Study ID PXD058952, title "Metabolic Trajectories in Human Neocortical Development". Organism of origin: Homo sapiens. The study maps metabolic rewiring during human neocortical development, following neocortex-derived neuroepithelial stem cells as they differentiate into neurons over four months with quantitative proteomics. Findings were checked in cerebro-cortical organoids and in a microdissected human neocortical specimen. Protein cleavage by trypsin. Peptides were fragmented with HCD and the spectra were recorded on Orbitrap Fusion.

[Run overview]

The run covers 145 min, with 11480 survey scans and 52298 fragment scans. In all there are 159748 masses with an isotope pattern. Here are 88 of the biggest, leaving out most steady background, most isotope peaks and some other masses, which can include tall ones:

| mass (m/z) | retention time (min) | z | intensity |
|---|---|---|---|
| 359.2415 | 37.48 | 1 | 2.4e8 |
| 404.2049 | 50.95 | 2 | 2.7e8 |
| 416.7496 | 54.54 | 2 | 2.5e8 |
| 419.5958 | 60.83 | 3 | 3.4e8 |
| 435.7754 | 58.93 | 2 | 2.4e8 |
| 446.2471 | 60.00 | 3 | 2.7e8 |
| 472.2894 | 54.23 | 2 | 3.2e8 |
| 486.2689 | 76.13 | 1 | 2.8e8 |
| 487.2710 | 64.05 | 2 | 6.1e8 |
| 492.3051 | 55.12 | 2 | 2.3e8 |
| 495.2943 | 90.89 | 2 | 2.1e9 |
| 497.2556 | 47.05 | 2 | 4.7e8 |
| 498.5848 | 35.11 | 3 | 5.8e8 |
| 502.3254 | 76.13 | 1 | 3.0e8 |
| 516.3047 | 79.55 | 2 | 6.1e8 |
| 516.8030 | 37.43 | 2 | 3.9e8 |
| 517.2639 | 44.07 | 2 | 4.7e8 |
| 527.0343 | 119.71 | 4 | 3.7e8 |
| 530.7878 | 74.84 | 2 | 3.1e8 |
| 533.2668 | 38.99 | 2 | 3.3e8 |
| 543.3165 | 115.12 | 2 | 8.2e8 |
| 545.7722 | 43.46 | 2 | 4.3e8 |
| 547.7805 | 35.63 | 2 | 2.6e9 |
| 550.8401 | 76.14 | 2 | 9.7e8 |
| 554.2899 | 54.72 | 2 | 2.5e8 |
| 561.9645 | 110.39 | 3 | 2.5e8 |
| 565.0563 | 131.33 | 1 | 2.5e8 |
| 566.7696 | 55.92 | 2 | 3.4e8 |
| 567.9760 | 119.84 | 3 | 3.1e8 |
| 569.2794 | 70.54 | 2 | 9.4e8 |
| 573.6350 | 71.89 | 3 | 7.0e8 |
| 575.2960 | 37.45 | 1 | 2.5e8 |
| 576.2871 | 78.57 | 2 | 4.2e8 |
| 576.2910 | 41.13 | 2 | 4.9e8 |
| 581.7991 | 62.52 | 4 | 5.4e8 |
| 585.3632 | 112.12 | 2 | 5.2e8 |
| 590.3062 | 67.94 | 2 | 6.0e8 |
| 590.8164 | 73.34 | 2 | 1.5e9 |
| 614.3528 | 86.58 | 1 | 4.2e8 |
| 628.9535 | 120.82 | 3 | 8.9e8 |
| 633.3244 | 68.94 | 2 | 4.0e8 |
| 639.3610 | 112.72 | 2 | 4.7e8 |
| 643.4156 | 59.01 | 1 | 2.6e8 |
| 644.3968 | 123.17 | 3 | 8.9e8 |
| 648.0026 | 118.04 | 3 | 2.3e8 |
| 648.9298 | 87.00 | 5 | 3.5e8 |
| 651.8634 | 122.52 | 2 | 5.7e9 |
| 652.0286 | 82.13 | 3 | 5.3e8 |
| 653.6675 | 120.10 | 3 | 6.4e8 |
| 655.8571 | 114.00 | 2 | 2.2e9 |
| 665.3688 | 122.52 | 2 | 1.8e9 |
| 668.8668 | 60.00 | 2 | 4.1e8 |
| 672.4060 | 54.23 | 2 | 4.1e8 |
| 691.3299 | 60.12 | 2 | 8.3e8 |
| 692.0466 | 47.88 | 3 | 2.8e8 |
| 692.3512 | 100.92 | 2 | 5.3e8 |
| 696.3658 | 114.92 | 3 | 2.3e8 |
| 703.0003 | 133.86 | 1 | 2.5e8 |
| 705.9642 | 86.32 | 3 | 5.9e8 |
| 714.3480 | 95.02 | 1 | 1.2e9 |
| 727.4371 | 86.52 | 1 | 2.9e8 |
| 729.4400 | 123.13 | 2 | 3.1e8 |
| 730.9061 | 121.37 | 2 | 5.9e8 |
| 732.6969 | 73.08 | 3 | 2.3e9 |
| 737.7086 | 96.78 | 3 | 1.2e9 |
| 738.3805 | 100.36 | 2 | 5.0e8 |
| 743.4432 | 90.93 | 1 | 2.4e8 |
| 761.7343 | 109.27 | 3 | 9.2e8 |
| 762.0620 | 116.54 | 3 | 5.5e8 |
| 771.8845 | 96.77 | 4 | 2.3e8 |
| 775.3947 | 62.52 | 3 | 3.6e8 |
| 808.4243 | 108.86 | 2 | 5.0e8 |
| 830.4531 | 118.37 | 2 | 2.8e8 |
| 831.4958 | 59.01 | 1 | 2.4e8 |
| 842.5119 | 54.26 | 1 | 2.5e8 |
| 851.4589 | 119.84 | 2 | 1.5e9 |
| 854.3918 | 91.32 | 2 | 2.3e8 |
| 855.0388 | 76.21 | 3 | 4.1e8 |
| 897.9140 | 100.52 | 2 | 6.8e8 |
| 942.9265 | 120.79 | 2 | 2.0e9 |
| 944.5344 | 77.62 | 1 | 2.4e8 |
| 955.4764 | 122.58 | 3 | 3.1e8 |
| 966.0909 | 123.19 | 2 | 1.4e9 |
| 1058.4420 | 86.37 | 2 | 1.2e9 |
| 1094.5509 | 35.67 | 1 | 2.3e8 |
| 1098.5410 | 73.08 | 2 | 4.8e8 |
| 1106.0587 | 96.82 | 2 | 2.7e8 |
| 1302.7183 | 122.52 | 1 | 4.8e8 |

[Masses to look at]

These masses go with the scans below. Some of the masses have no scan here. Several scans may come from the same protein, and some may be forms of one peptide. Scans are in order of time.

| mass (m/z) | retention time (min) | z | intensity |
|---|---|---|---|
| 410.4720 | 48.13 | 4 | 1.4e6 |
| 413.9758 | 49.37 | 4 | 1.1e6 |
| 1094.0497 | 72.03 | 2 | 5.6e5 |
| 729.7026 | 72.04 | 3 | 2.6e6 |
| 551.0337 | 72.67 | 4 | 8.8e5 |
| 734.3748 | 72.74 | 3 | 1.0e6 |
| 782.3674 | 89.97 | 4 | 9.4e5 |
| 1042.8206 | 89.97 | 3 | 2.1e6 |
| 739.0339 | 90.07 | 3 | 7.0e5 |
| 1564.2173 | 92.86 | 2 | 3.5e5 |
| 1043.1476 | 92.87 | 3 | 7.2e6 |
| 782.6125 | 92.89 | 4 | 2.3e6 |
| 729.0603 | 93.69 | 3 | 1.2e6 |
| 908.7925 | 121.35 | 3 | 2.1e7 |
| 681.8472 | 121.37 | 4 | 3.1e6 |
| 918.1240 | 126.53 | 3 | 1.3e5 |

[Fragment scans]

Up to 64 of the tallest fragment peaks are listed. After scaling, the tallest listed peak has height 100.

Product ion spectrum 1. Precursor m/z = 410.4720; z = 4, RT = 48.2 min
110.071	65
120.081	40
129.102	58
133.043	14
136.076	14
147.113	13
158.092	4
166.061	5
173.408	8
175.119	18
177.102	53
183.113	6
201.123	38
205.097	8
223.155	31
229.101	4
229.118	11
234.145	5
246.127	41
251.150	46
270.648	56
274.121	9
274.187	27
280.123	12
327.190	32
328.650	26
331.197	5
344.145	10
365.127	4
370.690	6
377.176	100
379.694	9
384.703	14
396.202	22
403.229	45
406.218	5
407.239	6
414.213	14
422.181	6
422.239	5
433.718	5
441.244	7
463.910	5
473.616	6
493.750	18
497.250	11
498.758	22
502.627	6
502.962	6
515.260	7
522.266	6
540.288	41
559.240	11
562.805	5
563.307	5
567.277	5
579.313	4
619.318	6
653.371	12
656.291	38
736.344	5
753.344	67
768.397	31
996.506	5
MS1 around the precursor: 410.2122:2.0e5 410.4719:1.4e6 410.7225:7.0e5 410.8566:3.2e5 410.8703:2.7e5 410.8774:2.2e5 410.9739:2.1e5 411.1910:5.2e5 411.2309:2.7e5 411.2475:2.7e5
Ions assigned:
imm(H) 110.07
imm(Y) 136.08
y1-17 158.09
y1 175.12
internal-DI-28 201.12
a2 223.16
internal-DI 229.12
b2 251.15
y4^2 270.65
y2 274.19
y5^2 327.19
internal-DID 344.15
b6-18^2 370.69
b6^2 379.69
y6^2 384.70
b3-18 396.20
y3 403.23
b3 414.21
y7^2 441.24
b8^2 493.75
b4-18 497.25
y8^2 498.76
b4 515.26
y4 540.29
y9^2 562.81
y9^2+i 563.31
y5 653.37
y6 768.40
y8 996.51
Match: HLYTKDIDIHEVR
Match confidence: 99%
Likely also present: GFC[+57.0215]LPPHC[+57.0215]SR, 3+, precursor 410.86. Ions: b2 205.10, b3 365.13, y3 422.18, y4 559.24, y5 656.29, y6 753.34

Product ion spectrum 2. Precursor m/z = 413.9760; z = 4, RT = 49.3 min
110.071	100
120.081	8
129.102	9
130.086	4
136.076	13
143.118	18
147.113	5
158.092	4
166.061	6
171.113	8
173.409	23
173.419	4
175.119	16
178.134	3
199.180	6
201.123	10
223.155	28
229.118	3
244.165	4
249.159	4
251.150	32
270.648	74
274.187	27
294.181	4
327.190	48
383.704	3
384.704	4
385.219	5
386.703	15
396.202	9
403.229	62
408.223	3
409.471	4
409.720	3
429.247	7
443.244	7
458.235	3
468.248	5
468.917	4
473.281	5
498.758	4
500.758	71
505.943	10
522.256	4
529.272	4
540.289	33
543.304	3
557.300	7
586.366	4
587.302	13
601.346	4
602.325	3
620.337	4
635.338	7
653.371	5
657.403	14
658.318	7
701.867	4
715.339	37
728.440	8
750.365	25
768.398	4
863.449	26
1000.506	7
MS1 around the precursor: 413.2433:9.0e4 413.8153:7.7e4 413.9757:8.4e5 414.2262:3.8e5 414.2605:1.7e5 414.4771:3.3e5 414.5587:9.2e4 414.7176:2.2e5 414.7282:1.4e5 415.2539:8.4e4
Against scan 1, the neutral mass is about 14.02 Da heavier. Shared peaks include that scan's y3, y4, y4^2, y5, y5^2, y6, y6^2 and y8^2. Shifted by that mass, divided by the ion's charge: that scan's b6^2 to 386.70, b8^2 to 500.76.
Ions assigned:
imm(H) 110.07
imm(Y) 136.08
y1-17 158.09
y1 175.12
internal-DI-28 201.12
a2 223.16
internal-DI 229.12
internal-TK[+14.0157] 244.17
b2 251.15
y4^2 270.65
y2 274.19
y5^2 327.19
y6^2 384.70
y3-18 385.22
b6^2 386.70
b3-18 396.20
y3 403.23
precursor-18^4 409.47
precursor-17^4 409.72
b7^2 443.24
y11^3 468.25
y8^2 498.76
b8^2 500.76
y12^3 505.94
internal-YTK[+14.0157]D 522.26
y4 540.29
b9^2 557.30
y10^2 620.34
y5 653.37
y11^2 701.87
y6 768.40
b8 1000.51
Match: HLYTK[+14.0157]DIDIHEVR
Match confidence: 80%
Alternatives: other (confidence 20%)

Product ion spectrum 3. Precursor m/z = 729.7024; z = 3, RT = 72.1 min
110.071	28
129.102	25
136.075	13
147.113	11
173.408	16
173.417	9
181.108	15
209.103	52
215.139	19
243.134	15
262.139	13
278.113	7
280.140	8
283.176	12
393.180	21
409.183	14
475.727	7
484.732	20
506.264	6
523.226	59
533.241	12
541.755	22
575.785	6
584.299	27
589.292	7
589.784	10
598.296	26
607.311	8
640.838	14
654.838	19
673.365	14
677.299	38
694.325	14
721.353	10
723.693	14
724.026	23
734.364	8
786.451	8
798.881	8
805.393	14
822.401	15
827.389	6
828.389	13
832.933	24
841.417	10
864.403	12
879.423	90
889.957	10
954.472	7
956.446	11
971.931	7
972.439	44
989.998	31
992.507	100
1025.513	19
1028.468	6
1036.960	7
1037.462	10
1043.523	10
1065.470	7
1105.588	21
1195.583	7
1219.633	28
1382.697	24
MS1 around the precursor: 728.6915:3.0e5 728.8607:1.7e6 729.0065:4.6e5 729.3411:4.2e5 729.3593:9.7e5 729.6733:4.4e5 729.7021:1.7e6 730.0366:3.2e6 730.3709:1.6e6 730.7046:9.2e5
Ions assigned:
imm(H) 110.07
y1-18 129.10
imm(Y) 136.08
y1 147.11
a2 181.11
b2 209.10
internal-TI 215.14
y2 262.14
internal-YN 278.11
b3 280.14
internal-PGK 283.18
y3 393.18
b4 409.18
b9-18^2 475.73
b9^2 484.73
y4 506.26
b5 523.23
b10-17^2 533.24
b10^2 541.76
b11-17^2 589.78
b11^2 598.30
y5 607.31
b12^2 654.84
internal-PGKYNI 673.37
b7 677.30
y6 721.35
precursor-18^3 723.69
precursor-17^3 724.03
b8 805.39
y7 822.40
y15^2 832.93
b16^2 841.42
y8 879.42
y16^2 889.96
y17^2 954.47
y18^2 990.00
y9 992.51
y19^2 1025.51
b10-17 1065.47
y10 1105.59
b11 1195.58
y11 1219.63
y12 1382.70
Match: HAAENPGKYNILGTNTIMDK
Match confidence: 99%

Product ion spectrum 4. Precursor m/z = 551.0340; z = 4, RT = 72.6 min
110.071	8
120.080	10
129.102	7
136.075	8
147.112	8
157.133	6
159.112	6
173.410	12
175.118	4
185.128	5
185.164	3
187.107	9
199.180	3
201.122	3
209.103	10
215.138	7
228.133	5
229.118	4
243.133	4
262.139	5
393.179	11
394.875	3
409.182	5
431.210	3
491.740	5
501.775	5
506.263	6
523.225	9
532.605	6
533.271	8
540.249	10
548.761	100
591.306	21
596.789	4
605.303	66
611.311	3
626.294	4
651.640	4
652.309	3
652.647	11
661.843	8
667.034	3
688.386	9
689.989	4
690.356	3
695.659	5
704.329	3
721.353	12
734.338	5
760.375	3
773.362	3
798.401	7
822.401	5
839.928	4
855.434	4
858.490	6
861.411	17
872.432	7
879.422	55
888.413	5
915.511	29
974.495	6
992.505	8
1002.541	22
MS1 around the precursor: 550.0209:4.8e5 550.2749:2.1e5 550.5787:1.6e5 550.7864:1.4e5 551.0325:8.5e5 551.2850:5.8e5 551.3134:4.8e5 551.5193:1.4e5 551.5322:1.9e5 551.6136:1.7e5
Relative to scan 3, the neutral mass is about 14.02 Da heavier. The peaks in common include scan 3's y1, y2, y3, y4, y6, y7, y8 and y9. Shifted by that mass, divided by the ion's charge: scan 3's b9^2 to 491.74, b10^2 to 548.76, b11^2 to 605.30, b12^2 to 661.84.
Ions assigned:
imm(H) 110.07
y1-18 129.10
imm(Y) 136.08
y1 147.11
b2 209.10
internal-TI 215.14
internal-NI 228.13
y2 262.14
y3 393.18
b4 409.18
y8-18^2 431.21
b9^2 491.74
y4 506.26
b5 523.23
b10-17^2 540.25
b10^2 548.76
b11-17^2 596.79
b11^2 605.30
b12^2 661.84
b13^2 690.36
y6-17 704.33
y6 721.35
y7 822.40
y8-18 861.41
y8 879.42
y9-18 974.50
y9 992.51
Match: HAAENPGK[+14.0157]YNILGTNTIMDK
Match confidence: 85%
Alternatives: other (confidence 15%)

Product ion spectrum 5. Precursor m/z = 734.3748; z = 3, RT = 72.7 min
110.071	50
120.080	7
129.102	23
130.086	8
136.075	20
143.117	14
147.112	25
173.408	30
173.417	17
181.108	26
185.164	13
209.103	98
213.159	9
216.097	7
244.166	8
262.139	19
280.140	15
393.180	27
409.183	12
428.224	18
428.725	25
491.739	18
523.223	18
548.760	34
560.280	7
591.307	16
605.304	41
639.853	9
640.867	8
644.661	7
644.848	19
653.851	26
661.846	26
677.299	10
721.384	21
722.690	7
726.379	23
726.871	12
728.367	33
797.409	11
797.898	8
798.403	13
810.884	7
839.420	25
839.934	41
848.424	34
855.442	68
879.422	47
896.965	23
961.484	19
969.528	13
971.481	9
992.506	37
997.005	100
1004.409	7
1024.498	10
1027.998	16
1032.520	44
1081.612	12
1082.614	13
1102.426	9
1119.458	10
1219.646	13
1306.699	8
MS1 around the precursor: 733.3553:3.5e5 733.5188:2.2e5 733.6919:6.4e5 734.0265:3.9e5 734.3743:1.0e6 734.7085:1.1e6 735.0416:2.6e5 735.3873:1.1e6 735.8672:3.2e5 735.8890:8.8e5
The same neutral mass as scan 4, at another charge and at about the same time. The peaks in common include scan 4's b10^2, b11^2, b12^2, y1, y2, y3, y8 and y9.
Ions assigned:
imm(H) 110.07
y1-18 129.10
y1-17 130.09
imm(Y) 136.08
y1 147.11
a2 181.11
b2 209.10
internal-TN 216.10
y2 262.14
b3 280.14
y3 393.18
b4 409.18
b9^2 491.74
b5 523.22
b10^2 548.76
b11^2 605.30
b12^2 661.85
b7 677.30
precursor-18^3 728.37
b15^2 797.90
b15^2+i 798.40
b16-18^2 839.42
b16^2 848.42
y8 879.42
y16^2 896.97
y17^2 961.48
y9 992.51
y18^2 997.01
b19^2 1028.00
y19^2 1032.52
Match: HAAENPGK[+14.0157]YNILGTNTIMDK
Match confidence: 85%
Alternatives: other (confidence 15%)

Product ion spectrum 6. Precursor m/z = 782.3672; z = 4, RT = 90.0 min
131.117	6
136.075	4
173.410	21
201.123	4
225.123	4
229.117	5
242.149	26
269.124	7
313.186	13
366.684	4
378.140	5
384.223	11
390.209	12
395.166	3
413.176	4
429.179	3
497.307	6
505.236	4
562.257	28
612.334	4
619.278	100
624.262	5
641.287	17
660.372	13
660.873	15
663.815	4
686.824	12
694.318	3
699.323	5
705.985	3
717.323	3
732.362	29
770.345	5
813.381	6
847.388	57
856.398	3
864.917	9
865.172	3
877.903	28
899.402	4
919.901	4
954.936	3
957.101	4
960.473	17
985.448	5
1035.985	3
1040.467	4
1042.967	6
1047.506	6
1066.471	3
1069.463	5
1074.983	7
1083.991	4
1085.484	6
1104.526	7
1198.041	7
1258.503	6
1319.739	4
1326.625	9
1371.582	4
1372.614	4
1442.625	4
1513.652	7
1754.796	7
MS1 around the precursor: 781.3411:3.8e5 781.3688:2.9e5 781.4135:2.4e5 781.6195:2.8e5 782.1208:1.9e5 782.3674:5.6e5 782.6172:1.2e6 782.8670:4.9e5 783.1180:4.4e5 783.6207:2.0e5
Ions assigned:
internal-SL 201.12
b2-17 225.12
internal-LD 229.12
b2 242.15
internal-PGN 269.12
b3 313.19
y8^2 366.68
b4 384.22
y4 390.21
internal-PGNGS 413.18
internal-PAME 429.18
b5 497.31
y5 505.24
y6 562.26
b6 612.33
y7 619.28
b13^2 663.82
y15^2 686.82
y8 732.36
b16^2 813.38
y9 847.39
b8 856.40
b17^2 877.90
b19^2 954.94
y10 960.47
b9 985.45
y22^2 1035.99
b21^2 1040.47
y11 1047.51
b22-18^2 1074.98
b22^2 1083.99
y12 1104.53
b24^2 1198.04
b13 1326.63
b17 1754.80
Match: LQAALDDEEAGGRPAMEPGNGSLDLGGDSAGR
Match confidence: 99%

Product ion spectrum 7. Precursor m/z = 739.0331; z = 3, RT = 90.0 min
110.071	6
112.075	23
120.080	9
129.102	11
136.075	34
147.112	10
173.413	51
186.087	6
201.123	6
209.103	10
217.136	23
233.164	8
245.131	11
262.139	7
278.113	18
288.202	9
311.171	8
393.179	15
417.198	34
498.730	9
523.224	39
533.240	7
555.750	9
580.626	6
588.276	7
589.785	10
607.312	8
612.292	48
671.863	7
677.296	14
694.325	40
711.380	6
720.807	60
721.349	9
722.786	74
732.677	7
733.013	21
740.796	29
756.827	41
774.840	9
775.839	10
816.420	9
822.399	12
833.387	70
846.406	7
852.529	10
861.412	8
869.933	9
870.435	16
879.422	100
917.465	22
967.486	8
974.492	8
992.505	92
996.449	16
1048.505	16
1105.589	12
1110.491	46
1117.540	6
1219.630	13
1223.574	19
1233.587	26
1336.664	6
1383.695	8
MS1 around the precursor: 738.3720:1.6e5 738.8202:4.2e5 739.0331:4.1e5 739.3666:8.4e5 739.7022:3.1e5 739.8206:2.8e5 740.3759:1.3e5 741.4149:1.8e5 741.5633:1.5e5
Relative to scan 3, this peptide measures about 27.99 Da heavier. Recurring here: scan 3's y3, y5, y6, y7, y8, y9, y10 and y11. Moved by the same mass, divided by the ion's charge: scan 3's b8 to 833.39, b9^2 to 498.73, b10^2 to 555.75, b11 to 1223.57, b11^2 to 612.29.
Ions assigned:
imm(H) 110.07
y1-18 129.10
imm(Y) 136.08
y1 147.11
b2 209.10
internal-IM-28 217.14
internal-IM 245.13
y2 262.14
internal-YN 278.11
internal-PGK[+27.9949] 311.17
y3 393.18
b8^2 417.20
b9^2 498.73
b5 523.22
b10^2 555.75
internal-PGK[+27.9949]YN 588.28
y5 607.31
b11^2 612.29
b7 677.30
y6 721.35
y7 822.40
b8 833.39
b16-18^2 846.41
y8-18 861.41
y8 879.42
y9-18 974.49
y9 992.51
b9 996.45
y10 1105.59
b10 1110.49
y11 1219.63
b11 1223.57
b12 1336.66
Match: HAAENPGK[+27.9949]YNILGTNTIMDK
Match confidence: 90%

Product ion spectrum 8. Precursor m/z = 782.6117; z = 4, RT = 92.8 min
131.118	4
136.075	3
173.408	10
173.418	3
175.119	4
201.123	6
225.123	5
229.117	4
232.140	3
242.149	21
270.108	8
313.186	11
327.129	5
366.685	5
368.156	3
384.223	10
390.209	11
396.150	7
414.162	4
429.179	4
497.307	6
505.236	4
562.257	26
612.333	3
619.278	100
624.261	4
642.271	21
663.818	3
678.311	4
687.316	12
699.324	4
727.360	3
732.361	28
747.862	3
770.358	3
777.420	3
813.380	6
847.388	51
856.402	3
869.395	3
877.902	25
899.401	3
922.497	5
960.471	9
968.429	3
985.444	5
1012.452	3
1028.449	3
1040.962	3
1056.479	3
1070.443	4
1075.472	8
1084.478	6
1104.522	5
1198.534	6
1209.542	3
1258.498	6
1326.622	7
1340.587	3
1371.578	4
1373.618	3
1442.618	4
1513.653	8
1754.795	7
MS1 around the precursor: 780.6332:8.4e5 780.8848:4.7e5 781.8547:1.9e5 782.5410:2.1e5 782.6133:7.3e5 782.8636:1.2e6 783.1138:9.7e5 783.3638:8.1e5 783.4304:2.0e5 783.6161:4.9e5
Compared with scan 6, the neutral mass is about 0.98 Da heavier. Recurring here: scan 6's y5, y6, y7, y8, y8^2, y9, y10 and y12. Shifted by that mass, divided by the ion's charge: that scan's b21^2 to 1040.96, b22^2 to 1084.48, b24^2 to 1198.53, y15^2 to 687.32.
Ions assigned:
y1 175.12
internal-SL 201.12
b2-17 225.12
internal-LD 229.12
y2 232.14
b2 242.15
internal-PGN[+0.9840] 270.11
b3 313.19
internal-PGN[+0.9840]G 327.13
y8^2 366.69
b4 384.22
y4 390.21
internal-PGN[+0.9840]GS 414.16
internal-PAME 429.18
b5 497.31
y5 505.24
y6 562.26
b6 612.33
y7 619.28
b13^2 663.82
y15-18^2 678.31
y15^2 687.32
b7 727.36
y8 732.36
b15^2 747.86
b16^2 813.38
y9 847.39
b8 856.40
b17-17^2 869.40
b17^2 877.90
y10 960.47
b9 985.44
b20^2 1012.45
b21^2 1040.96
b10 1056.48
b22-18^2 1075.47
b22^2 1084.48
y12 1104.52
b24^2 1198.53
b13 1326.62
y15 1373.62
b17 1754.80
Match: LQAALDDEEAGGRPAMEPGN[+0.9840]GSLDLGGDSAGR
Match confidence: 95%

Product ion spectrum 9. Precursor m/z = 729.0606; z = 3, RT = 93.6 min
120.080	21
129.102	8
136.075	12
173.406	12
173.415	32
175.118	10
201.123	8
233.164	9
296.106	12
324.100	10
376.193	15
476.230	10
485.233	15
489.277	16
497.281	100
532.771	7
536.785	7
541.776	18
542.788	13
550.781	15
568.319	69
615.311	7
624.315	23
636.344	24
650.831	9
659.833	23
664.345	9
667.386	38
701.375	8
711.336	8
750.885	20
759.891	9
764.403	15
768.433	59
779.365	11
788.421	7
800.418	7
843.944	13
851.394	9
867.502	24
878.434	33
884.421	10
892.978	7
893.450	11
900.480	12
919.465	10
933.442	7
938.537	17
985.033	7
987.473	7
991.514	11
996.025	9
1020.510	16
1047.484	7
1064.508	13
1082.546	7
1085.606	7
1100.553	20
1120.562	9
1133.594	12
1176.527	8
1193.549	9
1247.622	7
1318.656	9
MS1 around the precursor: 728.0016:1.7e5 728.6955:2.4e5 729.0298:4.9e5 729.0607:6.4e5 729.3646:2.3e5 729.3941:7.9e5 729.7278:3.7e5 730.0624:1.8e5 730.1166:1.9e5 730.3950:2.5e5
Ions assigned:
imm(F) 120.08
y1 175.12
internal-SL 201.12
b11-18^2 485.23
y5 497.28
b12-18^2 541.78
b12^2 550.78
y6 568.32
b13-18^2 615.31
b13^2 624.32
b14-18^2 650.83
b14^2 659.83
y7 667.39
b16-18^2 750.89
b16^2 759.89
y8 768.43
b17-18^2 800.42
y9 867.50
y10 938.54
b11 987.47
b12-18 1082.55
y11 1085.61
b12 1100.55
b13 1247.62
b14 1318.66
Match: EAAGK[+14.0157]SSGPTSLFAVTVAPPGAR
Match confidence: 35%
Alternatives: E[+14.0157]AAGKSSGPTSLFAVTVAPPGAR (confidence 5%); other (confidence 60%)
Too few site-determining ions to place the modification firmly.

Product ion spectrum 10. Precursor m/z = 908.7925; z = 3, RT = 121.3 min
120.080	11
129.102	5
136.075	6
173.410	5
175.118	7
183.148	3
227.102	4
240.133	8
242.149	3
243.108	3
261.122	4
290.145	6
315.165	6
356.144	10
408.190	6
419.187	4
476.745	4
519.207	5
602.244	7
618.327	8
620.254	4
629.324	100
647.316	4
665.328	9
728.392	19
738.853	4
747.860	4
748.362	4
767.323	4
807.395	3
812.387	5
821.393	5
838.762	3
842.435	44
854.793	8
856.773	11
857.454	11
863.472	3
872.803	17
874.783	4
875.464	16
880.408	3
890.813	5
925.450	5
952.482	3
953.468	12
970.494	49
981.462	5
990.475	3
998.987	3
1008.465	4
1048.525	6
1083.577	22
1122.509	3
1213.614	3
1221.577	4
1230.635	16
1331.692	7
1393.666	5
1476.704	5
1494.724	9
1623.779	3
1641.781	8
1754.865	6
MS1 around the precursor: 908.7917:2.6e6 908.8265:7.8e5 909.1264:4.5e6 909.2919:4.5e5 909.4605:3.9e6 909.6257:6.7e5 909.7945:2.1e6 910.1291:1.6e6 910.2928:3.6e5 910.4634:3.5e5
Ions assigned:
imm(F) 120.08
imm(Y) 136.08
y1 175.12
internal-PE 227.10
b2-18 240.13
internal-IQ 242.15
internal-QN 243.11
internal-PY 261.12
y2 290.15
y5^2 315.17
internal-PEE 356.14
internal-PYF 408.19
y3 419.19
y8-18^2 476.75
internal-PEEY 519.21
internal-PYFPI 618.33
internal-PEEYT 620.25
y5 629.32
b5-18 647.32
b5 665.33
y6 728.39
b12-18^2 738.85
b12^2 747.86
b12^2+i 748.36
internal-PEEYTF 767.32
b13-18^2 812.39
b13^2 821.39
y7 842.44
b7-18 857.45
b7 875.46
y15^2 925.45
y8-18 952.48
y8-17 953.47
y8 970.49
b16-17^2 990.48
b16^2 998.99
b17^2 1048.53
y9 1083.58
y10-17 1213.61
y10 1230.64
y11 1331.69
b11 1393.67
b12-18 1476.70
b12 1494.72
b13 1641.78
b14 1754.87
Match: EKPYFPIPEEYTFIQNVPLEDR
Match confidence: 99%

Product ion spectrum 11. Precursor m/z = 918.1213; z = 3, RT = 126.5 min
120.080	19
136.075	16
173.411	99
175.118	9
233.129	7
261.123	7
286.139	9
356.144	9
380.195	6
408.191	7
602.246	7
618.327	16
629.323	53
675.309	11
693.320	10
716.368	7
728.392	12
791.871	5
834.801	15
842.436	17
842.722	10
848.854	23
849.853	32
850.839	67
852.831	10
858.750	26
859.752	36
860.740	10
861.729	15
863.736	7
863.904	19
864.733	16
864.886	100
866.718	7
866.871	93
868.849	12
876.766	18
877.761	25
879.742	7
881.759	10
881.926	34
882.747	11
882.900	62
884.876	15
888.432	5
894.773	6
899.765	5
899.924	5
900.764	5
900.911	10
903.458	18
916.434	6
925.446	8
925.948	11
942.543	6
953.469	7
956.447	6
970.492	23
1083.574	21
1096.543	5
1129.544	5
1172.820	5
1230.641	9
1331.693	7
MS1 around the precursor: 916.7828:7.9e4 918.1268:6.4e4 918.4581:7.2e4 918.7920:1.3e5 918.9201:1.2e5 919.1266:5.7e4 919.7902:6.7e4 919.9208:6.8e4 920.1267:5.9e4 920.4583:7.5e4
Ions assigned:
imm(F) 120.08
imm(Y) 136.08
y1 175.12
b2 286.14
internal-PEE 356.14
internal-PYF 408.19
internal-PYFPI 618.33
y5 629.32
b5-18 675.31
b5 693.32
y6 728.39
y7 842.44
b7 903.46
y15^2 925.45
y15^2+i 925.95
y8-17 953.47
y8 970.49
y9 1083.57
b9 1129.54
y10 1230.64
y11 1331.69
Match: [+27.9949]-EKPYFPIPEEYTFIQNVPLEDR
Match confidence: 45%
Alternatives: EK[+27.9949]PYFPIPEEYTFIQNVPLEDR (confidence 40%); other (confidence 15%)
Too few site-determining ions to place the modification firmly.

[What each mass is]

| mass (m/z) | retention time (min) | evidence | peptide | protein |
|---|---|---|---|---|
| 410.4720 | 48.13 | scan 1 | HLYTKDIDIHEVR | HNRNPU |
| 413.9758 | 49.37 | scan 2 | HLYTK[+14.0157]DIDIHEVR (uncertain) | HNRNPU, if the peptide is right |
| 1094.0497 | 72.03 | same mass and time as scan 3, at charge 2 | HAAENPGKYNILGTNTIMDK | HNRNPU |
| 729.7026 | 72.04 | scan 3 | HAAENPGKYNILGTNTIMDK | HNRNPU |
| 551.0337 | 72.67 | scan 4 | HAAENPGK[+14.0157]YNILGTNTIMDK | HNRNPU |
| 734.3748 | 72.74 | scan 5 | HAAENPGK[+14.0157]YNILGTNTIMDK | HNRNPU |
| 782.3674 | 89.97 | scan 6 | LQAALDDEEAGGRPAMEPGNGSLDLGGDSAGR | HNRNPU |
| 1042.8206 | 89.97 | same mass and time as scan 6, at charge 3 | LQAALDDEEAGGRPAMEPGNGSLDLGGDSAGR | HNRNPU |
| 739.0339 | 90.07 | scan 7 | HAAENPGK[+27.9949]YNILGTNTIMDK | HNRNPU |
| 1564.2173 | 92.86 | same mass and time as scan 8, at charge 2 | LQAALDDEEAGGRPAMEPGN[+0.9840]GSLDLGGDSAGR | HNRNPU |
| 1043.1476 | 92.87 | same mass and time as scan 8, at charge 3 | LQAALDDEEAGGRPAMEPGN[+0.9840]GSLDLGGDSAGR | HNRNPU |
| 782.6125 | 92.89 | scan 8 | LQAALDDEEAGGRPAMEPGN[+0.9840]GSLDLGGDSAGR | HNRNPU |
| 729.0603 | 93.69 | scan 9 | EAAGK[+14.0157]SSGPTSLFAVTVAPPGAR (only a guess) | HNRNPU, if the peptide is right |
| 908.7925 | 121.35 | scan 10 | EKPYFPIPEEYTFIQNVPLEDR | HNRNPU |
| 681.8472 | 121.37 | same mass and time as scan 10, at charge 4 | EKPYFPIPEEYTFIQNVPLEDR | HNRNPU |
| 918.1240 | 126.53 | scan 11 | [+27.9949]-EKPYFPIPEEYTFIQNVPLEDR (site uncertain) | HNRNPU |

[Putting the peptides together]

- Scans 1, 3, 4, 5, 6, 7, 8, 10 and 11: 4 peptides of Heterogeneous nuclear ribonucleoprotein U (HNRNPU, Q00839). These scans cover residues 38-69, 348-360, 463-484 and 517-536 of its 825 residues. Scans 2 and 9 may belong here too.